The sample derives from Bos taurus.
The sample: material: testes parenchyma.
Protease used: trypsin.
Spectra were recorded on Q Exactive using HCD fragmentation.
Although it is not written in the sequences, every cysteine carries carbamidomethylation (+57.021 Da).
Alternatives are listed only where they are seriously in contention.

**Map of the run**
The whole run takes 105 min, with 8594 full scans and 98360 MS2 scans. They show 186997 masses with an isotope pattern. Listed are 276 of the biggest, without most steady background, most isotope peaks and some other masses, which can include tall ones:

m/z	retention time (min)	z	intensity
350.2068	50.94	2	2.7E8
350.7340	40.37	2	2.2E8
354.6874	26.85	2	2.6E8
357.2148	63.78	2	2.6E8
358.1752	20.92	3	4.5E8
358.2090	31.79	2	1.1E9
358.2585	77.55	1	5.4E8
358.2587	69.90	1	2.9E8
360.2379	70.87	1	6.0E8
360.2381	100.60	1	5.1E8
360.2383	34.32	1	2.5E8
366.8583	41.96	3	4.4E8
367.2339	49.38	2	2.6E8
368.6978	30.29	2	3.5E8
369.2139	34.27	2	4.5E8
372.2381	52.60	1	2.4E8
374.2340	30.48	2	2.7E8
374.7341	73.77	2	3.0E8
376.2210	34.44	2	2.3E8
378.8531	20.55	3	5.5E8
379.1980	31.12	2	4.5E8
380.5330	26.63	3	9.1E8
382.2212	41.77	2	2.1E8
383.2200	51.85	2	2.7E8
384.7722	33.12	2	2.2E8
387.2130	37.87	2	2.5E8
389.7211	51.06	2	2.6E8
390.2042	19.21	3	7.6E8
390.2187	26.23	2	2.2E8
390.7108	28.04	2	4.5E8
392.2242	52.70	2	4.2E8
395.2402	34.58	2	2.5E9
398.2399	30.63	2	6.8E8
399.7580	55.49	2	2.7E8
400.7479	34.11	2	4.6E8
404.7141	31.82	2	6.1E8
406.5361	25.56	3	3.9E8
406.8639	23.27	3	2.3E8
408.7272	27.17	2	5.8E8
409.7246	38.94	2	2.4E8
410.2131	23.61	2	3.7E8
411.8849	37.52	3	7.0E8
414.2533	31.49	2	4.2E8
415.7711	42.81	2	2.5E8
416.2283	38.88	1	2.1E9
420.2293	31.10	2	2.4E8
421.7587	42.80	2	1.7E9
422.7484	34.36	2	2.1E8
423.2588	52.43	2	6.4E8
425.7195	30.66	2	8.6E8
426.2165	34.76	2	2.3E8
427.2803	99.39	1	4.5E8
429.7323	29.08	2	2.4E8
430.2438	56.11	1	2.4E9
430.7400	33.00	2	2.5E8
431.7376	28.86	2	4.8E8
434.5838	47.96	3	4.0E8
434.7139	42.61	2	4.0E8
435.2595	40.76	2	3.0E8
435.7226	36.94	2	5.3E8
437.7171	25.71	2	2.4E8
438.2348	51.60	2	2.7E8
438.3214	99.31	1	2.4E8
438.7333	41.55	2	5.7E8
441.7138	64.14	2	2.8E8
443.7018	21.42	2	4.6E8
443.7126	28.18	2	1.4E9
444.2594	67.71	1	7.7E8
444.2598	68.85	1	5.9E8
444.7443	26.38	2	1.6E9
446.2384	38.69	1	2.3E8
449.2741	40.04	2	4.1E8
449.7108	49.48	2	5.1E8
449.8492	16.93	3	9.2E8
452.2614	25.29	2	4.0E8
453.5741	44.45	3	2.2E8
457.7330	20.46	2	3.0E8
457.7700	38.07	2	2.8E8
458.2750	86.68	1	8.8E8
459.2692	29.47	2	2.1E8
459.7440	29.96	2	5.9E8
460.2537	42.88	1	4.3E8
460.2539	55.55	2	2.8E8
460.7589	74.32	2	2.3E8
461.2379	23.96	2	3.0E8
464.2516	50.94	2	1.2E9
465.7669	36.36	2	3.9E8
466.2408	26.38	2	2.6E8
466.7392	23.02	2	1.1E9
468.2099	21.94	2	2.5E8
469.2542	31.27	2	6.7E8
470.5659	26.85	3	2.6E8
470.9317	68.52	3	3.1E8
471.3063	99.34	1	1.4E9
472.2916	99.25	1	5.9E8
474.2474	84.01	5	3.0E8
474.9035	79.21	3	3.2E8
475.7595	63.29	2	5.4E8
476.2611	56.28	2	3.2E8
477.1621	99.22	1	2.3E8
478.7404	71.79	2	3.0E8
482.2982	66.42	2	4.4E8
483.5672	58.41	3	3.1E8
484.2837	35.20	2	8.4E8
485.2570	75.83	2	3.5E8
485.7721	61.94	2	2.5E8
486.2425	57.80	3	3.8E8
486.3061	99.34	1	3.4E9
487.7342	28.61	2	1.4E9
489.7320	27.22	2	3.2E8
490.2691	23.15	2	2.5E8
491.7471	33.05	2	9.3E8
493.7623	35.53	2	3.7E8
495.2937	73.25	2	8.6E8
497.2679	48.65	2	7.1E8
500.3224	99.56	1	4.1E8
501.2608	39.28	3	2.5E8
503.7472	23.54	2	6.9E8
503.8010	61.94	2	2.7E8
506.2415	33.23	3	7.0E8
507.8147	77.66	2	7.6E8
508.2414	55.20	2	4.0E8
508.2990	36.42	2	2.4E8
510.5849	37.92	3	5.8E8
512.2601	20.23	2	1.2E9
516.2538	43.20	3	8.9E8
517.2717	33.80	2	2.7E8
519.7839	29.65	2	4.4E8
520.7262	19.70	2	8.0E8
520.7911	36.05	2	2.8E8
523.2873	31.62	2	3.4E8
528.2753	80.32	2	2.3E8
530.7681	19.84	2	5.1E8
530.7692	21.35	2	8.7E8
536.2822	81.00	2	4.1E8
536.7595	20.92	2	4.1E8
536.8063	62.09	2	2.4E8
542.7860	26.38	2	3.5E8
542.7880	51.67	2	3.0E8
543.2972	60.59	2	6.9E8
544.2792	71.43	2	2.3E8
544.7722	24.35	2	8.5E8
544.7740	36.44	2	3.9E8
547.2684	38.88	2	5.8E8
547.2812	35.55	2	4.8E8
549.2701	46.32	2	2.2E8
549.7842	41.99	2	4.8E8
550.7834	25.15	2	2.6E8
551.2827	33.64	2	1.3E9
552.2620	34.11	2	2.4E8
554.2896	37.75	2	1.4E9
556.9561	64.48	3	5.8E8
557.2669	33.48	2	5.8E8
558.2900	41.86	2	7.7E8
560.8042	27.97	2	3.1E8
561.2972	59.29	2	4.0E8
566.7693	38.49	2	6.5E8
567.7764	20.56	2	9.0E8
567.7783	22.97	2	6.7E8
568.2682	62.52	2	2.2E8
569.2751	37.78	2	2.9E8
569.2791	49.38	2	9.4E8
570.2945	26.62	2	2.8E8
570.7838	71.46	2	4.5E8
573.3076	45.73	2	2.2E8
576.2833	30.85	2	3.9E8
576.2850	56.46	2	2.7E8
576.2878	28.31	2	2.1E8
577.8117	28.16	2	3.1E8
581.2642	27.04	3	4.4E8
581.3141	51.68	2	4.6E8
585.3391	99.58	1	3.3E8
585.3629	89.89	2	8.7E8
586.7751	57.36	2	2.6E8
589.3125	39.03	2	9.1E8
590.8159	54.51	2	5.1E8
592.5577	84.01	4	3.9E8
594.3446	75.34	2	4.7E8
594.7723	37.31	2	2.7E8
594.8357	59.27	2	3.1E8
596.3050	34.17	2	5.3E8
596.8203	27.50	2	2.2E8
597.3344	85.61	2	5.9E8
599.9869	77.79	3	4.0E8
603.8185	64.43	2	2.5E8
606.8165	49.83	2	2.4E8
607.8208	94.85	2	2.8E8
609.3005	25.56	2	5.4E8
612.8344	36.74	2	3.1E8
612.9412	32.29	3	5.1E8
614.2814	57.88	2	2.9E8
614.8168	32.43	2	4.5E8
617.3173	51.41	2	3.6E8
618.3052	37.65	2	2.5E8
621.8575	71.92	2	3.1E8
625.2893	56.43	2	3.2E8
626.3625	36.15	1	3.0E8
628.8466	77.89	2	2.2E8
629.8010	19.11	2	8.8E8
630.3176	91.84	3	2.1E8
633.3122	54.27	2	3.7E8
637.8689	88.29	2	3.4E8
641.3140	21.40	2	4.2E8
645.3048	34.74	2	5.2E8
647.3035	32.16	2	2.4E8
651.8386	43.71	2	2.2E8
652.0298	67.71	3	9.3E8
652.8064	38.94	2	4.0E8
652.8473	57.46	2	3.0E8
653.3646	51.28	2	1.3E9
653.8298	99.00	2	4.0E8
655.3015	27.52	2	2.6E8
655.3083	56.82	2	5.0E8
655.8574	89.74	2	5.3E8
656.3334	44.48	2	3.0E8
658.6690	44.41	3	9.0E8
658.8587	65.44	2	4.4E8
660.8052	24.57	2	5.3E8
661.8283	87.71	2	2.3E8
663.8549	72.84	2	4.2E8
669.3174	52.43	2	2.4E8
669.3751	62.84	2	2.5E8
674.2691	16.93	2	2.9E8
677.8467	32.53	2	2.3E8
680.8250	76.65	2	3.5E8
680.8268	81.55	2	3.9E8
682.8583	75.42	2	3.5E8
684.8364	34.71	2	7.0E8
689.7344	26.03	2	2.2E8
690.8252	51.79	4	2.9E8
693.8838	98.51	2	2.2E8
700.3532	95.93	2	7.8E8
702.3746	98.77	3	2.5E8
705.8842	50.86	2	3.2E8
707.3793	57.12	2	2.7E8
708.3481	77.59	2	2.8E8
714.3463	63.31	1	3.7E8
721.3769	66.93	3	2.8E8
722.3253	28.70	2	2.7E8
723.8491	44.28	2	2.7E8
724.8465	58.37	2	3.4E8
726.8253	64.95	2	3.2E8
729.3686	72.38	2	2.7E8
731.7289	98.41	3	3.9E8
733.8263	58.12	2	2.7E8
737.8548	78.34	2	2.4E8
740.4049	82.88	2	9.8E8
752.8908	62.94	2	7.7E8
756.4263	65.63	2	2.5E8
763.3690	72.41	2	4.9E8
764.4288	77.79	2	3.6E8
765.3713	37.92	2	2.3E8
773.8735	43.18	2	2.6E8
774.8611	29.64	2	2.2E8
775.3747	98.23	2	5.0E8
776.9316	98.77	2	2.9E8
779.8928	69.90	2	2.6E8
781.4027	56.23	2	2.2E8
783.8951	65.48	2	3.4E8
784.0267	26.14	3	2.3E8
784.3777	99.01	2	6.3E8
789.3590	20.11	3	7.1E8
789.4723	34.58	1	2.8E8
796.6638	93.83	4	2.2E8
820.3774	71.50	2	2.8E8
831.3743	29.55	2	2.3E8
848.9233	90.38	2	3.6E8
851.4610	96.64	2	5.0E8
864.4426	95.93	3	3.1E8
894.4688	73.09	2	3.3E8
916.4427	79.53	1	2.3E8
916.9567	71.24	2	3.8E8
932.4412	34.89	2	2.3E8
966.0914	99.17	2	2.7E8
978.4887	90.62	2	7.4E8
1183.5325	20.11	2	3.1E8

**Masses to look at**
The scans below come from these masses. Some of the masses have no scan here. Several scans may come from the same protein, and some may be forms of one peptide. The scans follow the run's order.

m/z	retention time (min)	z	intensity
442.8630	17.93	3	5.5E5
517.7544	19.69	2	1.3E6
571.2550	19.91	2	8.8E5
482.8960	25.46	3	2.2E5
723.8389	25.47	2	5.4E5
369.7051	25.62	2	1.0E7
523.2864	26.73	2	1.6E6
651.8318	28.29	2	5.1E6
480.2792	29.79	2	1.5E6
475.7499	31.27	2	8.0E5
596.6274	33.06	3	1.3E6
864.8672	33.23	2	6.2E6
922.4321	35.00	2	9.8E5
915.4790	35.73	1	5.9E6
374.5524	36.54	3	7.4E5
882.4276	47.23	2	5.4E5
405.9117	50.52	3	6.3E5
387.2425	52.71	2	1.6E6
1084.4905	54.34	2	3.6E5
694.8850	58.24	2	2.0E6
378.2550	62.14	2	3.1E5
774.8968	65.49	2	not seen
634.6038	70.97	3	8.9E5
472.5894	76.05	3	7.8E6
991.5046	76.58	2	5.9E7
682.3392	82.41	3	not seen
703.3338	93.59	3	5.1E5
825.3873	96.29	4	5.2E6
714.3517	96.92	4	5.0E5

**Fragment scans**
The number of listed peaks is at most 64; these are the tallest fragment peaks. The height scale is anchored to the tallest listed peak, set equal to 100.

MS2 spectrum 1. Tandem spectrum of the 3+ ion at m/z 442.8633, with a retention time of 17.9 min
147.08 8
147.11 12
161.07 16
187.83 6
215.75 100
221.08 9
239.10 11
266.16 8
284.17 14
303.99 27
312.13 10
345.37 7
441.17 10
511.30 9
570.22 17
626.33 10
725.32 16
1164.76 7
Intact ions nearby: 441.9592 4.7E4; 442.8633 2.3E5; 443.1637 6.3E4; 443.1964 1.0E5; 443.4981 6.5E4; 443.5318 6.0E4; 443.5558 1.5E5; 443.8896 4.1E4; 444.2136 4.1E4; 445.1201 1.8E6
Sequence: SSHEEMDNLHK
Confidence: almost certain
Peak labels:
147.08	a2
147.11	y1
266.16	y2-H2O
284.17	y2
312.13	b3
441.17	b4
511.30	y4
570.22	b5
626.33	y5

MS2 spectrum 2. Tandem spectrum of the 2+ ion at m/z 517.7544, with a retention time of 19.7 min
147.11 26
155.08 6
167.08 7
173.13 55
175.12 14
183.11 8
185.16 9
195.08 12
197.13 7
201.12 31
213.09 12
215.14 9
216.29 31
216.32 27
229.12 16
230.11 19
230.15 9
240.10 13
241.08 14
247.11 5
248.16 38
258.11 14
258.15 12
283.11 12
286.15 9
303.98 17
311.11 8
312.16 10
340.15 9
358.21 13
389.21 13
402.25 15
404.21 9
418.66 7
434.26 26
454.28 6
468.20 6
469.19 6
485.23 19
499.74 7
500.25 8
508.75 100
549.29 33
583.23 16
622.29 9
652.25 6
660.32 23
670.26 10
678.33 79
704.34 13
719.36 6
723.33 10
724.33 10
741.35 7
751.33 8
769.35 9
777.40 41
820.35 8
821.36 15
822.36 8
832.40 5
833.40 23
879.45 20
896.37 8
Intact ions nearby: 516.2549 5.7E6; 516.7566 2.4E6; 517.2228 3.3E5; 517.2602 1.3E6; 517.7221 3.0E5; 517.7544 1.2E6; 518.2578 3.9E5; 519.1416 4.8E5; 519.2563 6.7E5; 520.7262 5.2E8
Sequence: QEVEDSVTK
Confidence: almost certain
Peak labels:
147.11	y1
173.13	internal-VT-CO
183.11	internal-VT-H2O
201.12	internal-VT
229.12	internal-EV
230.11	a2
230.15	y2-H2O
240.10	b2-H2O
241.08	b2-NH3
248.16	y2
258.11	b2
340.15	b3-NH3
389.21	y7^2
434.26	y4
468.20	b4-H2O
469.19	b4-NH3
508.75	precursor-H2O^2
549.29	y5
583.23	b5-H2O
660.32	y6-H2O
670.26	b6-H2O
678.33	y6
777.40	y7

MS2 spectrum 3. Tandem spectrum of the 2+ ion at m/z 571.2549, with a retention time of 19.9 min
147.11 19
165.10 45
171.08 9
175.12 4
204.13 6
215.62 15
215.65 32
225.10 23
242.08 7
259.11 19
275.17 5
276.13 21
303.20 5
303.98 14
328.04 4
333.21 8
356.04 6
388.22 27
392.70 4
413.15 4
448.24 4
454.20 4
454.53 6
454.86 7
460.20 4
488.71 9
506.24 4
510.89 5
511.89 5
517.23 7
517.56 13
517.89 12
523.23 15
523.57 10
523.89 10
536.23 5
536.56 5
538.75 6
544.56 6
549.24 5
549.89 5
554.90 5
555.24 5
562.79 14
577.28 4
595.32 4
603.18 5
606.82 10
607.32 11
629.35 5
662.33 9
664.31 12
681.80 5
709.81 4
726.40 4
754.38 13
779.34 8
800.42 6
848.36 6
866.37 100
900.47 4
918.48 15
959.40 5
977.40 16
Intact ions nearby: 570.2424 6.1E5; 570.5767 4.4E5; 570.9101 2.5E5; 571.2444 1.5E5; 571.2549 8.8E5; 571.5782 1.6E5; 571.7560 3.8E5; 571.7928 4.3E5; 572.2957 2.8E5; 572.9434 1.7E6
Sequence: FQSDSEDSVK
Confidence: almost certain
Peak labels:
147.11	y1
259.11	b2-NH3
276.13	b2
333.21	y3
448.24	y4
488.71	y9-H2O^2
577.28	y5
664.31	y6
779.34	y7
848.36	y8-H2O
866.37	y8

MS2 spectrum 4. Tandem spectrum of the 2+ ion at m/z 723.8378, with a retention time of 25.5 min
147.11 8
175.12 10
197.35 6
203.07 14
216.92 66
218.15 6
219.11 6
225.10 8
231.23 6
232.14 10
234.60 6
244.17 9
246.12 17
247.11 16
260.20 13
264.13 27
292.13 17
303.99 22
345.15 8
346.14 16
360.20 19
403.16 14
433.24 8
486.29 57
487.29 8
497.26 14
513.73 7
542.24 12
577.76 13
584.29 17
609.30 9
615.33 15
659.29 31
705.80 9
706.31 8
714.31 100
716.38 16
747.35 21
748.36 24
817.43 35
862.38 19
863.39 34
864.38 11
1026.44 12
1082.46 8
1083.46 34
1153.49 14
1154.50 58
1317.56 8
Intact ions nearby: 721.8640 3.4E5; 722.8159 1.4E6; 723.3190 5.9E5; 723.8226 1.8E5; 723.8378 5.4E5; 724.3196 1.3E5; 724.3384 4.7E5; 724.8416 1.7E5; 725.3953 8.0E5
Sequence: SDANNQTTEPELK
Confidence: almost certain
Peak labels:
147.11	y1
203.07	b2
260.20	y2
486.29	y4
615.33	y5
716.38	y6
817.43	y7

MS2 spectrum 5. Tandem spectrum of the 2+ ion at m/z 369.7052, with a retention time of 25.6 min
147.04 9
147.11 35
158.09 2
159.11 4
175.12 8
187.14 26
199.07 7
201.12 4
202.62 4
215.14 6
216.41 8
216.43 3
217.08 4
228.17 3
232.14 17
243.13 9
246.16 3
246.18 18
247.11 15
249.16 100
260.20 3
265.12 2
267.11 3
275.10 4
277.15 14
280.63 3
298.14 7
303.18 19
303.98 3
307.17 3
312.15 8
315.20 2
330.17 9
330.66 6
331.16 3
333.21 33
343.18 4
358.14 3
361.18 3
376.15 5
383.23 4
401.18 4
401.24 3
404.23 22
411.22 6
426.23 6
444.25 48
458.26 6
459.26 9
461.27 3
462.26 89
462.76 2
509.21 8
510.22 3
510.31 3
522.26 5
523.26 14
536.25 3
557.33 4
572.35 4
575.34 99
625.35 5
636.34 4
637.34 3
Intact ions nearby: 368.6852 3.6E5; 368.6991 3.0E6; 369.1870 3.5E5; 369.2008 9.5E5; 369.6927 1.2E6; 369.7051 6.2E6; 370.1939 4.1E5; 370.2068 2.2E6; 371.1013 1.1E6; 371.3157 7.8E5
Sequence: no reliable match

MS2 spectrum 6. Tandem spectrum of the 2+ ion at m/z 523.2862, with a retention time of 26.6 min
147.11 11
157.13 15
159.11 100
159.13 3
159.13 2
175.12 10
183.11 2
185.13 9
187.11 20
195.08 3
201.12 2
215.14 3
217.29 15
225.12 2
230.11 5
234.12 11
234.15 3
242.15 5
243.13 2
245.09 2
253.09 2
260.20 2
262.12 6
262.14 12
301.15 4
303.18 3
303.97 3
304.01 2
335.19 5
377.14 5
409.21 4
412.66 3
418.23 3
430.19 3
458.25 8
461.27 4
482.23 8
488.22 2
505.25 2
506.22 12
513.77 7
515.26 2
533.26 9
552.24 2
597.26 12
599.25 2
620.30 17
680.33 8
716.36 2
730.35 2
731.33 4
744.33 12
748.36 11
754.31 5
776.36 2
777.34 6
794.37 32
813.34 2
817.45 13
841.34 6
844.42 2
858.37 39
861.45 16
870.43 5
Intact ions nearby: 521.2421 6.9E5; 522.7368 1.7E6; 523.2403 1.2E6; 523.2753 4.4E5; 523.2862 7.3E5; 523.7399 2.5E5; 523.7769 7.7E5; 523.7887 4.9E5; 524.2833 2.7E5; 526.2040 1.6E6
Sequence: AILQSTEQR
Confidence: almost certain
Peak labels:
157.13	a2
175.12	y1
185.13	b2
303.18	y2
515.26	y4-H2O
620.30	y5
730.35	y6-H2O
731.33	y6-NH3
748.36	y6
844.42	y7-NH3
861.45	y7
Probably co-isolated: SVNFDM[Oxidation]TSK (2+, m/z 522.74): y1 147.11, b2 187.11, y2 234.15, b3 301.15, y3 335.19, y4 482.23, y5 597.26, y6 744.33, y7 858.37

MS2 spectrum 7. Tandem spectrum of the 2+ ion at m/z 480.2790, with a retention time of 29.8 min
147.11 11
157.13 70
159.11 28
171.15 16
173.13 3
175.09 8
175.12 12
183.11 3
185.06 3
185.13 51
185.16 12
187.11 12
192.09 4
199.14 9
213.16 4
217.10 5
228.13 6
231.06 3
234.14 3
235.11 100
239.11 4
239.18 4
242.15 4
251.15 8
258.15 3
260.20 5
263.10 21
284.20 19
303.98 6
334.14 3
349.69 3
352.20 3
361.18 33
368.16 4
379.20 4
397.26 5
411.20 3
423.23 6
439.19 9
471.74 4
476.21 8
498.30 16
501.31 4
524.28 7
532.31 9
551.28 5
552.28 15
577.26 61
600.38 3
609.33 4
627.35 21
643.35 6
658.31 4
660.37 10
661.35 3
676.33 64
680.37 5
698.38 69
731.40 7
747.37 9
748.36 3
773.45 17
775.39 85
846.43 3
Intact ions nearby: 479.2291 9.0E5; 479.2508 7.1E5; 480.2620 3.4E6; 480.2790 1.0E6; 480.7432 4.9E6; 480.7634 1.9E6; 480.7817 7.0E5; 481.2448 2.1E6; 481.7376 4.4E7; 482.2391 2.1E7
Sequence: SVLQAQVSK
Confidence: highly likely
Peak labels:
147.11	y1
159.11	a2
187.11	b2
234.14	y2
258.15	y5-NH3^2
532.31	y5
609.33	b6-H2O
627.35	b6
643.35	y6-NH3
660.37	y6
773.45	y7
Probably co-isolated: AIVVTDGER (2+, m/z 480.26): y1 175.12, b2 185.13, b3 284.20, y3 361.18, y5 577.26, y6 676.33, y7 775.39

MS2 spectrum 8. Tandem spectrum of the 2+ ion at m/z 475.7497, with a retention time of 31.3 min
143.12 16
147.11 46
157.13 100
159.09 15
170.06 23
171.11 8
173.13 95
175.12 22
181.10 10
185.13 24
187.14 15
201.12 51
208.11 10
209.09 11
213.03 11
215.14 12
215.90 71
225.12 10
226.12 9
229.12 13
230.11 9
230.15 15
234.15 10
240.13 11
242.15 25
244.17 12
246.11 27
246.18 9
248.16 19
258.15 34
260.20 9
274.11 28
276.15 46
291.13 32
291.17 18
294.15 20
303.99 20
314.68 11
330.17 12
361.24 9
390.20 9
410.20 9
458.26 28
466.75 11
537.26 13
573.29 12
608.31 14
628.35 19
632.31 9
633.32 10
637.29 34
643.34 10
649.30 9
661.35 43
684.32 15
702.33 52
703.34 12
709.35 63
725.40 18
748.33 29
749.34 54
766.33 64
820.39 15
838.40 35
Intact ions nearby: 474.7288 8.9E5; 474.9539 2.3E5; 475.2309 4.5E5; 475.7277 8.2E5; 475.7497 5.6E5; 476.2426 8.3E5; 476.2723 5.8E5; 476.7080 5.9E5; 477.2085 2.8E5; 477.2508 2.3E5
Sequence: LQTAFNEK
Confidence: almost certain
Peak labels:
147.11	y1
225.12	b2-NH3
242.15	b2
258.15	y2-H2O
276.15	y2
390.20	y3
410.20	y7-H2O^2
466.75	precursor-H2O^2
537.26	y4
608.31	y5
709.35	y6
820.39	y7-NH3

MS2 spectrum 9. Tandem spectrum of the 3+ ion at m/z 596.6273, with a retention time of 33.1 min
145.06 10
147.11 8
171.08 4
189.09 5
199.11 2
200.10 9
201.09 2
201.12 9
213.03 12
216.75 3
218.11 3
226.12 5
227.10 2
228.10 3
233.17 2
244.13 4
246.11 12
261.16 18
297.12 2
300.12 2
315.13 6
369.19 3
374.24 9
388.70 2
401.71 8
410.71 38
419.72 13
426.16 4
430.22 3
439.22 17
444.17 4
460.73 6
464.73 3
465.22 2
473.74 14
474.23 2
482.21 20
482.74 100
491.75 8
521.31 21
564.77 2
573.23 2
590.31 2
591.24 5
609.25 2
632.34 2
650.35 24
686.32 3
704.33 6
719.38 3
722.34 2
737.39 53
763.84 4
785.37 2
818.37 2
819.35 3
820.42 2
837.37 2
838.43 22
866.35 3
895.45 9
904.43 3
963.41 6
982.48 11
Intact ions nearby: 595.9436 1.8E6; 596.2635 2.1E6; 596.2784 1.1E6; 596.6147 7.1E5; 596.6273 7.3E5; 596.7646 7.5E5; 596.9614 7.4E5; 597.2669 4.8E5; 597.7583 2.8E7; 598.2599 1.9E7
Sequence: DTDEKPVVDAQNEVTK
Confidence: highly likely
Peak labels:
147.11	y1
189.09	a2
590.31	y5
785.37	b7
904.43	y8

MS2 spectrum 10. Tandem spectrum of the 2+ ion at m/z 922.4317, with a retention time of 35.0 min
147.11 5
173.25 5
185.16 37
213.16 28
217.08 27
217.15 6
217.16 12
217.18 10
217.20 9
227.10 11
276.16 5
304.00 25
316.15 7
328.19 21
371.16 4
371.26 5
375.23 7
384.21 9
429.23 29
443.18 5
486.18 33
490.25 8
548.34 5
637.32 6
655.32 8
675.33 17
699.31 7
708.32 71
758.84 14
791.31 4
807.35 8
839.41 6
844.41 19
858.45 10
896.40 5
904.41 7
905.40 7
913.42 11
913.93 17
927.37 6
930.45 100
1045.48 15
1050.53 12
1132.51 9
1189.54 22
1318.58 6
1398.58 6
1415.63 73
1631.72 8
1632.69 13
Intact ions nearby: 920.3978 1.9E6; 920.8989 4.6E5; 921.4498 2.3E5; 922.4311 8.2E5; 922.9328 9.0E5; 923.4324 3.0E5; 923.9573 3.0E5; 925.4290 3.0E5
Sequence: LVDTPEGSDPSAGQDVEK
Confidence: almost certain
Peak labels:
147.11	y1
185.16	a2
213.16	b2
217.08	internal-DT
227.10	internal-PE
276.16	y2
316.15	internal-VDT
328.19	b3
371.16	internal-PEGS
375.23	y3
429.23	b4
443.18	internal-DTPE
486.18	internal-PEGSD
490.25	y4
637.32	b6-H2O
675.33	y6
699.31	y14-H2O^2
708.32	y14^2
758.84	y15^2
807.35	y16-H2O^2
896.40	b9-H2O
913.42	precursor-H2O^2
913.93	precursor-NH3^2
930.45	y9
1045.48	y10
1132.51	y11
1189.54	y12
1318.58	y13
1415.63	y14
1631.72	y16

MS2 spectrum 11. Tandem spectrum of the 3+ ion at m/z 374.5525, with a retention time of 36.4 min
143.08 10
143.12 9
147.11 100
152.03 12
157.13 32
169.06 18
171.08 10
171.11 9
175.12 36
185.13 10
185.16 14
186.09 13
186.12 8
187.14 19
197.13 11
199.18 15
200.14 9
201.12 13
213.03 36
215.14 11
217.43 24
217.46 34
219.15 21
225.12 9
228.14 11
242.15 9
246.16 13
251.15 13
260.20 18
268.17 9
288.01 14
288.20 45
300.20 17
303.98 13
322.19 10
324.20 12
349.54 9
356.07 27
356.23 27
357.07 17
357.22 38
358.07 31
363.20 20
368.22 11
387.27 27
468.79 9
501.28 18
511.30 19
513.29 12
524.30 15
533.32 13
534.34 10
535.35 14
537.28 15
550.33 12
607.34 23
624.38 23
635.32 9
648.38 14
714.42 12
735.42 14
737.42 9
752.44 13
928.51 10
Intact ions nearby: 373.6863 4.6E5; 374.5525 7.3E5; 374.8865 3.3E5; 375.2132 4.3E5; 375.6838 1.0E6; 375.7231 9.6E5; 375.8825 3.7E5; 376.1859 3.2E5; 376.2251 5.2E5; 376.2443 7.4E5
Sequence: GQALQLHNLK
Confidence: almost certain
Peak labels:
147.11	y1
169.06	b2-NH3
186.09	b2
260.20	y2
356.23	y3-H2O
357.22	y3-NH3
368.22	y6-NH3^2
468.79	y8^2
511.30	y4
524.30	y9-NH3^2
624.38	y5
735.42	y6-NH3
752.44	y6

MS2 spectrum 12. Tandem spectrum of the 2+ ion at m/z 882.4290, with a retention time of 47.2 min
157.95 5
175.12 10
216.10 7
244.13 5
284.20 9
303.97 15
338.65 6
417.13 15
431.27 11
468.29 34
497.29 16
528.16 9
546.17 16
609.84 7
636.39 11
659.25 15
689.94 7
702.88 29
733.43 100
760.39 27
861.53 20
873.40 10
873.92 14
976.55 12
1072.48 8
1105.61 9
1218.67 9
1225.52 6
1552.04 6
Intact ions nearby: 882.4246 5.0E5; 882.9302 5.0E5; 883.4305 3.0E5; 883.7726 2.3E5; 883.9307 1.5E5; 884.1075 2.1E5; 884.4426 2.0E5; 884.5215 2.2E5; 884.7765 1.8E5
Sequence: none found

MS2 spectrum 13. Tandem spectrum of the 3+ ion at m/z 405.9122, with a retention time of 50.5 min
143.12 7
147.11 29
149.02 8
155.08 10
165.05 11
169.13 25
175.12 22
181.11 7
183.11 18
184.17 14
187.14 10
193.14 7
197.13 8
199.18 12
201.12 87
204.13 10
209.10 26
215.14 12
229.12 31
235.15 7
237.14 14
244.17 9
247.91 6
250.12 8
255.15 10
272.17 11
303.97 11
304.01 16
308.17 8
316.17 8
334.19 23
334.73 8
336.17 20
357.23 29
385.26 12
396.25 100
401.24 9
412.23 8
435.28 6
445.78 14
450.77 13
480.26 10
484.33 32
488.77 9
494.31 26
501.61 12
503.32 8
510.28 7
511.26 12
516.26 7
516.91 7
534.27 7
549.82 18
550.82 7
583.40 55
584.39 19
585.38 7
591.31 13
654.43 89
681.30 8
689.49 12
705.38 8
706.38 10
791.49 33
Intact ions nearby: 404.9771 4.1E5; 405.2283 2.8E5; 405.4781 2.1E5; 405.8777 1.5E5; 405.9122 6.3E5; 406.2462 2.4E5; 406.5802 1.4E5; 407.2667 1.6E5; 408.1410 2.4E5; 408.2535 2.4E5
Sequence: VEPVHAVVLPR
Confidence: almost certain
Peak labels:
169.13	internal-PV-CO
175.12	y1
181.11	internal-HA-CO
197.13	internal-PV
201.12	a2
209.10	internal-HA
229.12	b2
237.14	internal-VH
255.15	y2-NH3
272.17	y2
308.17	internal-VHA
334.19	internal-PVH
385.26	y3
396.25	y7^2
445.78	y8^2
484.33	y4
494.31	y9^2
549.82	y10-H2O^2
583.40	y5
654.43	y6
791.49	y7

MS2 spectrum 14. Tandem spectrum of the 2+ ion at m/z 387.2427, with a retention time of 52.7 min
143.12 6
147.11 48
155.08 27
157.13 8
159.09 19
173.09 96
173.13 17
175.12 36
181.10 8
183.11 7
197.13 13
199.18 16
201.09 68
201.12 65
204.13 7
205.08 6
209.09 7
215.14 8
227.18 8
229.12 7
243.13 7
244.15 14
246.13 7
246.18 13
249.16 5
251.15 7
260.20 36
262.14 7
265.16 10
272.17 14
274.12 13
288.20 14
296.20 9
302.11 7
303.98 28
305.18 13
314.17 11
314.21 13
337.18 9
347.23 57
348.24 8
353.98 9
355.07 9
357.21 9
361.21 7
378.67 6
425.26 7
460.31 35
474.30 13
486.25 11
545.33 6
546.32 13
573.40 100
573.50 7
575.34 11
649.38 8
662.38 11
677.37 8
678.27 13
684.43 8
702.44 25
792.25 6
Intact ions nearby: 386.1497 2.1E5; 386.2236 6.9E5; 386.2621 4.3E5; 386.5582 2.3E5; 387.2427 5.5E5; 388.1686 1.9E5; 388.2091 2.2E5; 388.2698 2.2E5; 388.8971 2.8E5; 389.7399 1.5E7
Sequence: AELISLK
Confidence: almost certain
Peak labels:
147.11	y1
173.09	a2
173.13	internal-IS-CO
183.11	internal-IS-H2O
199.18	internal-LI-CO
201.09	b2
201.12	internal-IS
215.14	internal-EL-CO
227.18	internal-LI
243.13	internal-EL
260.20	y2
296.20	internal-LIS-H2O
314.17	b3
314.21	internal-LIS
347.23	y3
460.31	y4
573.40	y5
684.43	y6-H2O
702.44	y6

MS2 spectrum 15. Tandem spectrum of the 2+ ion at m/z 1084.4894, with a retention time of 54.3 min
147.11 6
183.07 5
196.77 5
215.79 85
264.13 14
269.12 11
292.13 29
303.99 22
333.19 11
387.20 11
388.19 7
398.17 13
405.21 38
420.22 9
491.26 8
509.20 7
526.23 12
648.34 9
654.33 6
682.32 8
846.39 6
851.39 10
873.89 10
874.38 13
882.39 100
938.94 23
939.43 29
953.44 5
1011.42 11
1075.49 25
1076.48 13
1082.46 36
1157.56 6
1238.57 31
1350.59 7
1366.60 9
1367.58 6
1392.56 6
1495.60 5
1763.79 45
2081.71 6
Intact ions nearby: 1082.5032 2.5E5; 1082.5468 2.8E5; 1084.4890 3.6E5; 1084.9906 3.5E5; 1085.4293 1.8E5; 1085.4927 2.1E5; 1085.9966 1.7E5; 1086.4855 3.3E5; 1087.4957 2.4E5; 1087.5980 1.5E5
Sequence: QYLPGNEQGVACSGSEASWK
Confidence: almost certain
Peak labels:
147.11	y1
264.13	a2
269.12	internal-PGN
292.13	b2
333.19	y2
387.20	b3-H2O
388.19	b3-NH3
398.17	internal-PGNE
405.21	b3
420.22	y3
491.26	y4
526.23	internal-PGNEQ
851.39	y8
882.39	y17^2
938.94	y18^2
939.43	y18^2 M+1
1011.42	y9
1075.49	precursor-H2O^2
1082.46	y10
1157.56	b11
1366.60	y13

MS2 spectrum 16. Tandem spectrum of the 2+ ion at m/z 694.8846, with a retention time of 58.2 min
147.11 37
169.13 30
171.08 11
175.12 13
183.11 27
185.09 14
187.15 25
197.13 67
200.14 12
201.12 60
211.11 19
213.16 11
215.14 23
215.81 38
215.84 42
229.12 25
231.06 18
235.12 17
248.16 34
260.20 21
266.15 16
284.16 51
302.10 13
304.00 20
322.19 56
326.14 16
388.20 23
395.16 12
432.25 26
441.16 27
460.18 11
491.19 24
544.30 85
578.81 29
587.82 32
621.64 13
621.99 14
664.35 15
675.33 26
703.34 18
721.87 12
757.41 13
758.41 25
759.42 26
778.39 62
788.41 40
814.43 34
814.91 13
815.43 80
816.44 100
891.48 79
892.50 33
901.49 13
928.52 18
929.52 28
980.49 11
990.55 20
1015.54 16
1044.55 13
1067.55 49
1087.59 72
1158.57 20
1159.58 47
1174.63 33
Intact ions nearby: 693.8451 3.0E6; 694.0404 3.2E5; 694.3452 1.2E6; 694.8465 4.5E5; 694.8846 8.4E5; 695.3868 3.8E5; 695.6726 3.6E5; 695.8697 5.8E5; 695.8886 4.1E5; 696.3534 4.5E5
Sequence: LTSPVINTSLDTK
Confidence: almost certain
Peak labels:
147.11	y1
187.15	a2
197.13	b2-H2O
215.14	b2
248.16	y2
284.16	b3-H2O
544.30	y10^2
578.81	y11-H2O^2
587.82	y11^2
664.35	y6
778.39	y7
891.48	y8
990.55	y9
1087.59	y10
1174.63	y11

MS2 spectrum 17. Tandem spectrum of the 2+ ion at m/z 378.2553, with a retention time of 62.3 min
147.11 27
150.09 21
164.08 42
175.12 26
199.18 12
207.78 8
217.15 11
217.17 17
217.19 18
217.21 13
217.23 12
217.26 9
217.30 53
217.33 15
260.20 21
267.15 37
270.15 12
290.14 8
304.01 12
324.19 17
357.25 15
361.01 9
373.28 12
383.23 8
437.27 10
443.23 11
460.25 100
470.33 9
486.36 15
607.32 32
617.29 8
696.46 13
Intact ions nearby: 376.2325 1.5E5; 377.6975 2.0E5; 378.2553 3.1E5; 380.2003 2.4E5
Sequence: unknown

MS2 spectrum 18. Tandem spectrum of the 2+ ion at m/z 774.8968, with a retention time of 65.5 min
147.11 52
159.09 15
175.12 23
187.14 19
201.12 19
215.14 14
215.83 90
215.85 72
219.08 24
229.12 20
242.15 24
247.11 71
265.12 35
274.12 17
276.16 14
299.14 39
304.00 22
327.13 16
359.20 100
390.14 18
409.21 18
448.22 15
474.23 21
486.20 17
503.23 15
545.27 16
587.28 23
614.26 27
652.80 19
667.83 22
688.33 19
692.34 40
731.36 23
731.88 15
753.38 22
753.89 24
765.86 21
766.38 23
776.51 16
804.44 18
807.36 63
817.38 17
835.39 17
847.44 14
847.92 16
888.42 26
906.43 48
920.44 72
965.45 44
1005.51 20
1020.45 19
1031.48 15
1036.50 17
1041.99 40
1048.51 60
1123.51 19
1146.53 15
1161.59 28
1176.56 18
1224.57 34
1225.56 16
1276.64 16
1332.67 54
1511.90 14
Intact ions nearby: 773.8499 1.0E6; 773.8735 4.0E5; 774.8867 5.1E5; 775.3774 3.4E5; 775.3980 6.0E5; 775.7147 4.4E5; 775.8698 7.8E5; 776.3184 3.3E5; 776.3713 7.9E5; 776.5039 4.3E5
Sequence: no reliable match
Some peaks fit a peptide that may have been co-isolated: AM[Oxidation]GNLQIDFADPSR (2+, m/z 775.87): y1 175.12, b2 219.08, y3 359.20, b4 390.14, y4 474.23, b5 503.23, y5 545.27, y6 692.34, y7 807.36, y8 920.44, y9 1048.51, y10 1161.59

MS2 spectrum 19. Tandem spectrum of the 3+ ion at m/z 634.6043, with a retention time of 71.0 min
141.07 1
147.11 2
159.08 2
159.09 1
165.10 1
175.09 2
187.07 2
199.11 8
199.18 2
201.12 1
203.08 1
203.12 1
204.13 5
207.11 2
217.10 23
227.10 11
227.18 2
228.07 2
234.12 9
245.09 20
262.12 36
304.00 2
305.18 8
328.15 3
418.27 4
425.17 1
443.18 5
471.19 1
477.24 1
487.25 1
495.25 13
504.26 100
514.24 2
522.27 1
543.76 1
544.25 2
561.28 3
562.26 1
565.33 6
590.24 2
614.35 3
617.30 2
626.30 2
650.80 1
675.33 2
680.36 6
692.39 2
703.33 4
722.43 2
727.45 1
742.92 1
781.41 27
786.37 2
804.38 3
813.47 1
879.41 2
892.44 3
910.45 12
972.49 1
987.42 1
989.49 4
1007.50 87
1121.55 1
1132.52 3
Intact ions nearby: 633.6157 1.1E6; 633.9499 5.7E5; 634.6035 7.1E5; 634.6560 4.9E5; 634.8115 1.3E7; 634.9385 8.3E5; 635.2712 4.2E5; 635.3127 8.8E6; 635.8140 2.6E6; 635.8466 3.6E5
Sequence: GEDNWAELMEVNHDDK
Confidence: highly likely
Peak labels:
147.11	y1
159.08	a2
159.09	Imm-W
187.07	b2
650.80	y11^2
987.42	y8
Probably co-isolated: FNPETDFLTGK (2+, m/z 634.81): y2 204.13, b2 262.12, y3 305.18, y4 418.27, y5 565.33, y6 680.36, y7 781.41, y8 910.45, y9 1007.50, y10 1121.55

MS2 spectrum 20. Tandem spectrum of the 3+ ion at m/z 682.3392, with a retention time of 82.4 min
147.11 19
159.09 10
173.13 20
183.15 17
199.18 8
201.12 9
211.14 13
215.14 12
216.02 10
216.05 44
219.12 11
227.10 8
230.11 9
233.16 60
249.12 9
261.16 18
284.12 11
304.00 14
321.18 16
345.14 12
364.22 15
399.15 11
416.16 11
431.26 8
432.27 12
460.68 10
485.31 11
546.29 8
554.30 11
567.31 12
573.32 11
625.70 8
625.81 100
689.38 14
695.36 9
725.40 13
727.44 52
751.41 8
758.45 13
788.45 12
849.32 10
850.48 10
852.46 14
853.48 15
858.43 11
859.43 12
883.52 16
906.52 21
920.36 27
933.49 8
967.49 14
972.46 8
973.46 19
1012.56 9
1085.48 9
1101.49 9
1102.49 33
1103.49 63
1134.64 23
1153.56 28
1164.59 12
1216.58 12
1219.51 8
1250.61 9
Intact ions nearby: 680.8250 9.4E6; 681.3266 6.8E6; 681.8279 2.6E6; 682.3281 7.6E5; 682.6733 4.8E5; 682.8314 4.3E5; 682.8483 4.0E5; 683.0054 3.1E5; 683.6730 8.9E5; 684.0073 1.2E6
Sequence: DFHNTSM[Oxidation]ALEGVPELLQK
Confidence: highly likely
Peak labels:
147.11	y1
364.22	y6^2
416.16	b7-H2O^2
460.68	b8^2
727.44	y6
849.32	b7
883.52	y8
920.36	b8
1012.56	y9
1219.51	b11

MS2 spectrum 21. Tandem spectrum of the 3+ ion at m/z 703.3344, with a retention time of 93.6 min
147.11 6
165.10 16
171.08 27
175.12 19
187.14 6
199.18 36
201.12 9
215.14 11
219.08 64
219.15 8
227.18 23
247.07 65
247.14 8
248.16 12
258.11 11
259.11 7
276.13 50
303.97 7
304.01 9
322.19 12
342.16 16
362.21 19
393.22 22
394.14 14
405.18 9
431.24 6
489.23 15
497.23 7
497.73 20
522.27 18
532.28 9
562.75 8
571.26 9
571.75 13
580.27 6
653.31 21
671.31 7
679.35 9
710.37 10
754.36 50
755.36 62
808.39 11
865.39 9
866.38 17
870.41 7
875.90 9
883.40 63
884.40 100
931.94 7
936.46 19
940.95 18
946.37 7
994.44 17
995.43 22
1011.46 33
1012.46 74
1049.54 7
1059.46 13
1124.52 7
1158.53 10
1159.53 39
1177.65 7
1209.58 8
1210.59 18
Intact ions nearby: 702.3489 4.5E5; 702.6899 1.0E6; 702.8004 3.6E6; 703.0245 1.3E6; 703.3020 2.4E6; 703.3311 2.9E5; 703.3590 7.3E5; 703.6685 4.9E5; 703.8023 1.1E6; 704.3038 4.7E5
Sequence: YHDLECQLIQEFTGAQR
Confidence: highly likely
Peak labels:
175.12	y1
431.24	y4
532.28	y5
679.35	y6
808.39	y7
936.46	y8
946.37	b7
1049.54	y9
1059.46	b8
Probably co-isolated: DMFQETMEAFR (2+, m/z 702.80): b2 247.07, y2 322.19, y3 393.22, b3 394.14, y5 653.31, y6 754.36, y7 883.40, y8 1011.46, y9 1158.53

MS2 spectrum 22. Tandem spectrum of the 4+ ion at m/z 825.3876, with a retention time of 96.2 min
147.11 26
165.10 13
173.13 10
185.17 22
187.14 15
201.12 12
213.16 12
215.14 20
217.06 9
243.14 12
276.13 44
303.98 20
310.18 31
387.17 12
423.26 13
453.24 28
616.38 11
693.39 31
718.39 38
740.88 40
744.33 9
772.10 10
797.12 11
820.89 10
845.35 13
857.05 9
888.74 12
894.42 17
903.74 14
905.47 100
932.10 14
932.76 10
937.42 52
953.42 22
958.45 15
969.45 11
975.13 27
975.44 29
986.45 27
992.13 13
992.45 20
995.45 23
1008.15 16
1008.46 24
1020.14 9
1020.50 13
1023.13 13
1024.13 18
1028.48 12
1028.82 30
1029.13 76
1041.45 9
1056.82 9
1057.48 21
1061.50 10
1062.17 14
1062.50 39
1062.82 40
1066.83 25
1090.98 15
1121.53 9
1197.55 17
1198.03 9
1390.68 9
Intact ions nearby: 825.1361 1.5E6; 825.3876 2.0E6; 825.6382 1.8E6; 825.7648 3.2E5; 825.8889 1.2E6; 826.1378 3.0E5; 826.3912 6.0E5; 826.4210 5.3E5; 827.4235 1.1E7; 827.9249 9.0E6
Sequence: unidentified

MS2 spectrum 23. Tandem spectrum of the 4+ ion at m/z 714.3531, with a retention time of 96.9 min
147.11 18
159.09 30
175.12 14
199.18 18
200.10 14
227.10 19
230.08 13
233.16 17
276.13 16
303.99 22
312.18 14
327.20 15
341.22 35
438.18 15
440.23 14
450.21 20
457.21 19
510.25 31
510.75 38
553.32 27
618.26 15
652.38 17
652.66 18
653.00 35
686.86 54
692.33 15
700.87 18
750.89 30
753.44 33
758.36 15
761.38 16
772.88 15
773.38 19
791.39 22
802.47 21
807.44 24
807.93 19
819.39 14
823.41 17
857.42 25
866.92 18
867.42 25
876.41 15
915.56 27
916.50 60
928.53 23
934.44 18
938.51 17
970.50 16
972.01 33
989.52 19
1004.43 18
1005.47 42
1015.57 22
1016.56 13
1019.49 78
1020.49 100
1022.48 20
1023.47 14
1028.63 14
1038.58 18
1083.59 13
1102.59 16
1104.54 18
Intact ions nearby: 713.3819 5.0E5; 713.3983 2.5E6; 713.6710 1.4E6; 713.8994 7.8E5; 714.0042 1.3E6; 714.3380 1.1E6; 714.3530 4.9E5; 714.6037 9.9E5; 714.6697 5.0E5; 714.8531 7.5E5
Sequence: EGWTVLHEAVSTGDPEMVYTVLQHR
Confidence: almost certain
Peak labels:
159.09	Imm-W
175.12	y1
312.18	y2
341.22	internal-VLQ
440.23	y3
457.21	internal-PEMV
553.32	y4
652.38	y5
686.86	y11^2
753.44	y6
761.38	y20^3
772.88	y13^2
773.38	y13^2 M+1
823.41	b7
866.92	y15^2
867.42	y15^2 M+1
916.50	y7
934.44	b8-H2O
1005.47	b9-H2O
1015.57	y8
1104.54	b10-H2O

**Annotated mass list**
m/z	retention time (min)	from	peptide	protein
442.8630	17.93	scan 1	SSHEEMDNLHK	GCC2
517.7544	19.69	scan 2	QEVEDSVTK	GCC2
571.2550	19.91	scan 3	FQSDSEDSVK	GCC2
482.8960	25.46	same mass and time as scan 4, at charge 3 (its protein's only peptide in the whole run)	SDANNQTTEPELK	NCF2 (rests on one peptide)
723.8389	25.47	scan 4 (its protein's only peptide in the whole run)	SDANNQTTEPELK	NCF2 (rests on one peptide)
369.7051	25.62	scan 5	not assigned	-
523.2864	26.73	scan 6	AILQSTEQR	LRRFIP1
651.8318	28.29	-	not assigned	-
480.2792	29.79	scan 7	SVLQAQVSK	MCAM
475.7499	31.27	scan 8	LQTAFNEK	GCC2
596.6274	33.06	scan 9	DTDEKPVVDAQNEVTK	LRRFIP1
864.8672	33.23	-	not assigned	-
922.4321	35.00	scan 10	LVDTPEGSDPSAGQDVEK	LRRFIP1
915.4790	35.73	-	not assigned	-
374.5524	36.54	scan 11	GQALQLHNLK	MCAM
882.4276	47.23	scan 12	not assigned	-
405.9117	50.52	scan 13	VEPVHAVVLPR	ZGPAT
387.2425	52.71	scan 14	AELISLK	GCC2
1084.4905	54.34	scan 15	QYLPGNEQGVACSGSEASWK	CIAO1
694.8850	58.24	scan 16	LTSPVINTSLDTK	ANKRD13A
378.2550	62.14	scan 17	not assigned	-
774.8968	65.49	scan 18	not assigned	-
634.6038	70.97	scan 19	GEDNWAELMEVNHDDK	ANKRD13A
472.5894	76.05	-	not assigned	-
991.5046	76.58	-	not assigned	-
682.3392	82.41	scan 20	DFHNTSM[Oxidation]ALEGVPELLQK	ANKRD13A
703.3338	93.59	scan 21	YHDLECQLIQEFTGAQR	EXOC5
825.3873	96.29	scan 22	not assigned	-
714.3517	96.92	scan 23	EGWTVLHEAVSTGDPEMVYTVLQHR	ANKRD13A

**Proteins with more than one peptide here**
- Scans 1, 2, 3, 8 and 14: 5 peptides of GRIP and coiled-coil domain containing 2 (GCC2, E1BB16). These scans cover residues 103-111, 171-180, 520-527, 602-612 and 924-930 of its 1684 residues.
- Scans 6, 9 and 10: 3 peptides of LRR binding FLII interacting protein 1 (LRRFIP1, A0A3Q1MHP5). These scans cover residues 547-555, 743-760 and 899-914 of its 1086 residues.
- Scans 7 and 11: 2 peptides of Cell surface glycoprotein MUC18 (MCAM, E1BHQ9). These scans cover residues 205-213 and 388-397 of its 595 residues.
- Scans 16, 19, 20 and 23: 4 peptides of Ankyrin repeat domain 13A (ANKRD13A, F1N545). These scans cover residues 73-115, 181-196 and 228-240 of its 591 residues.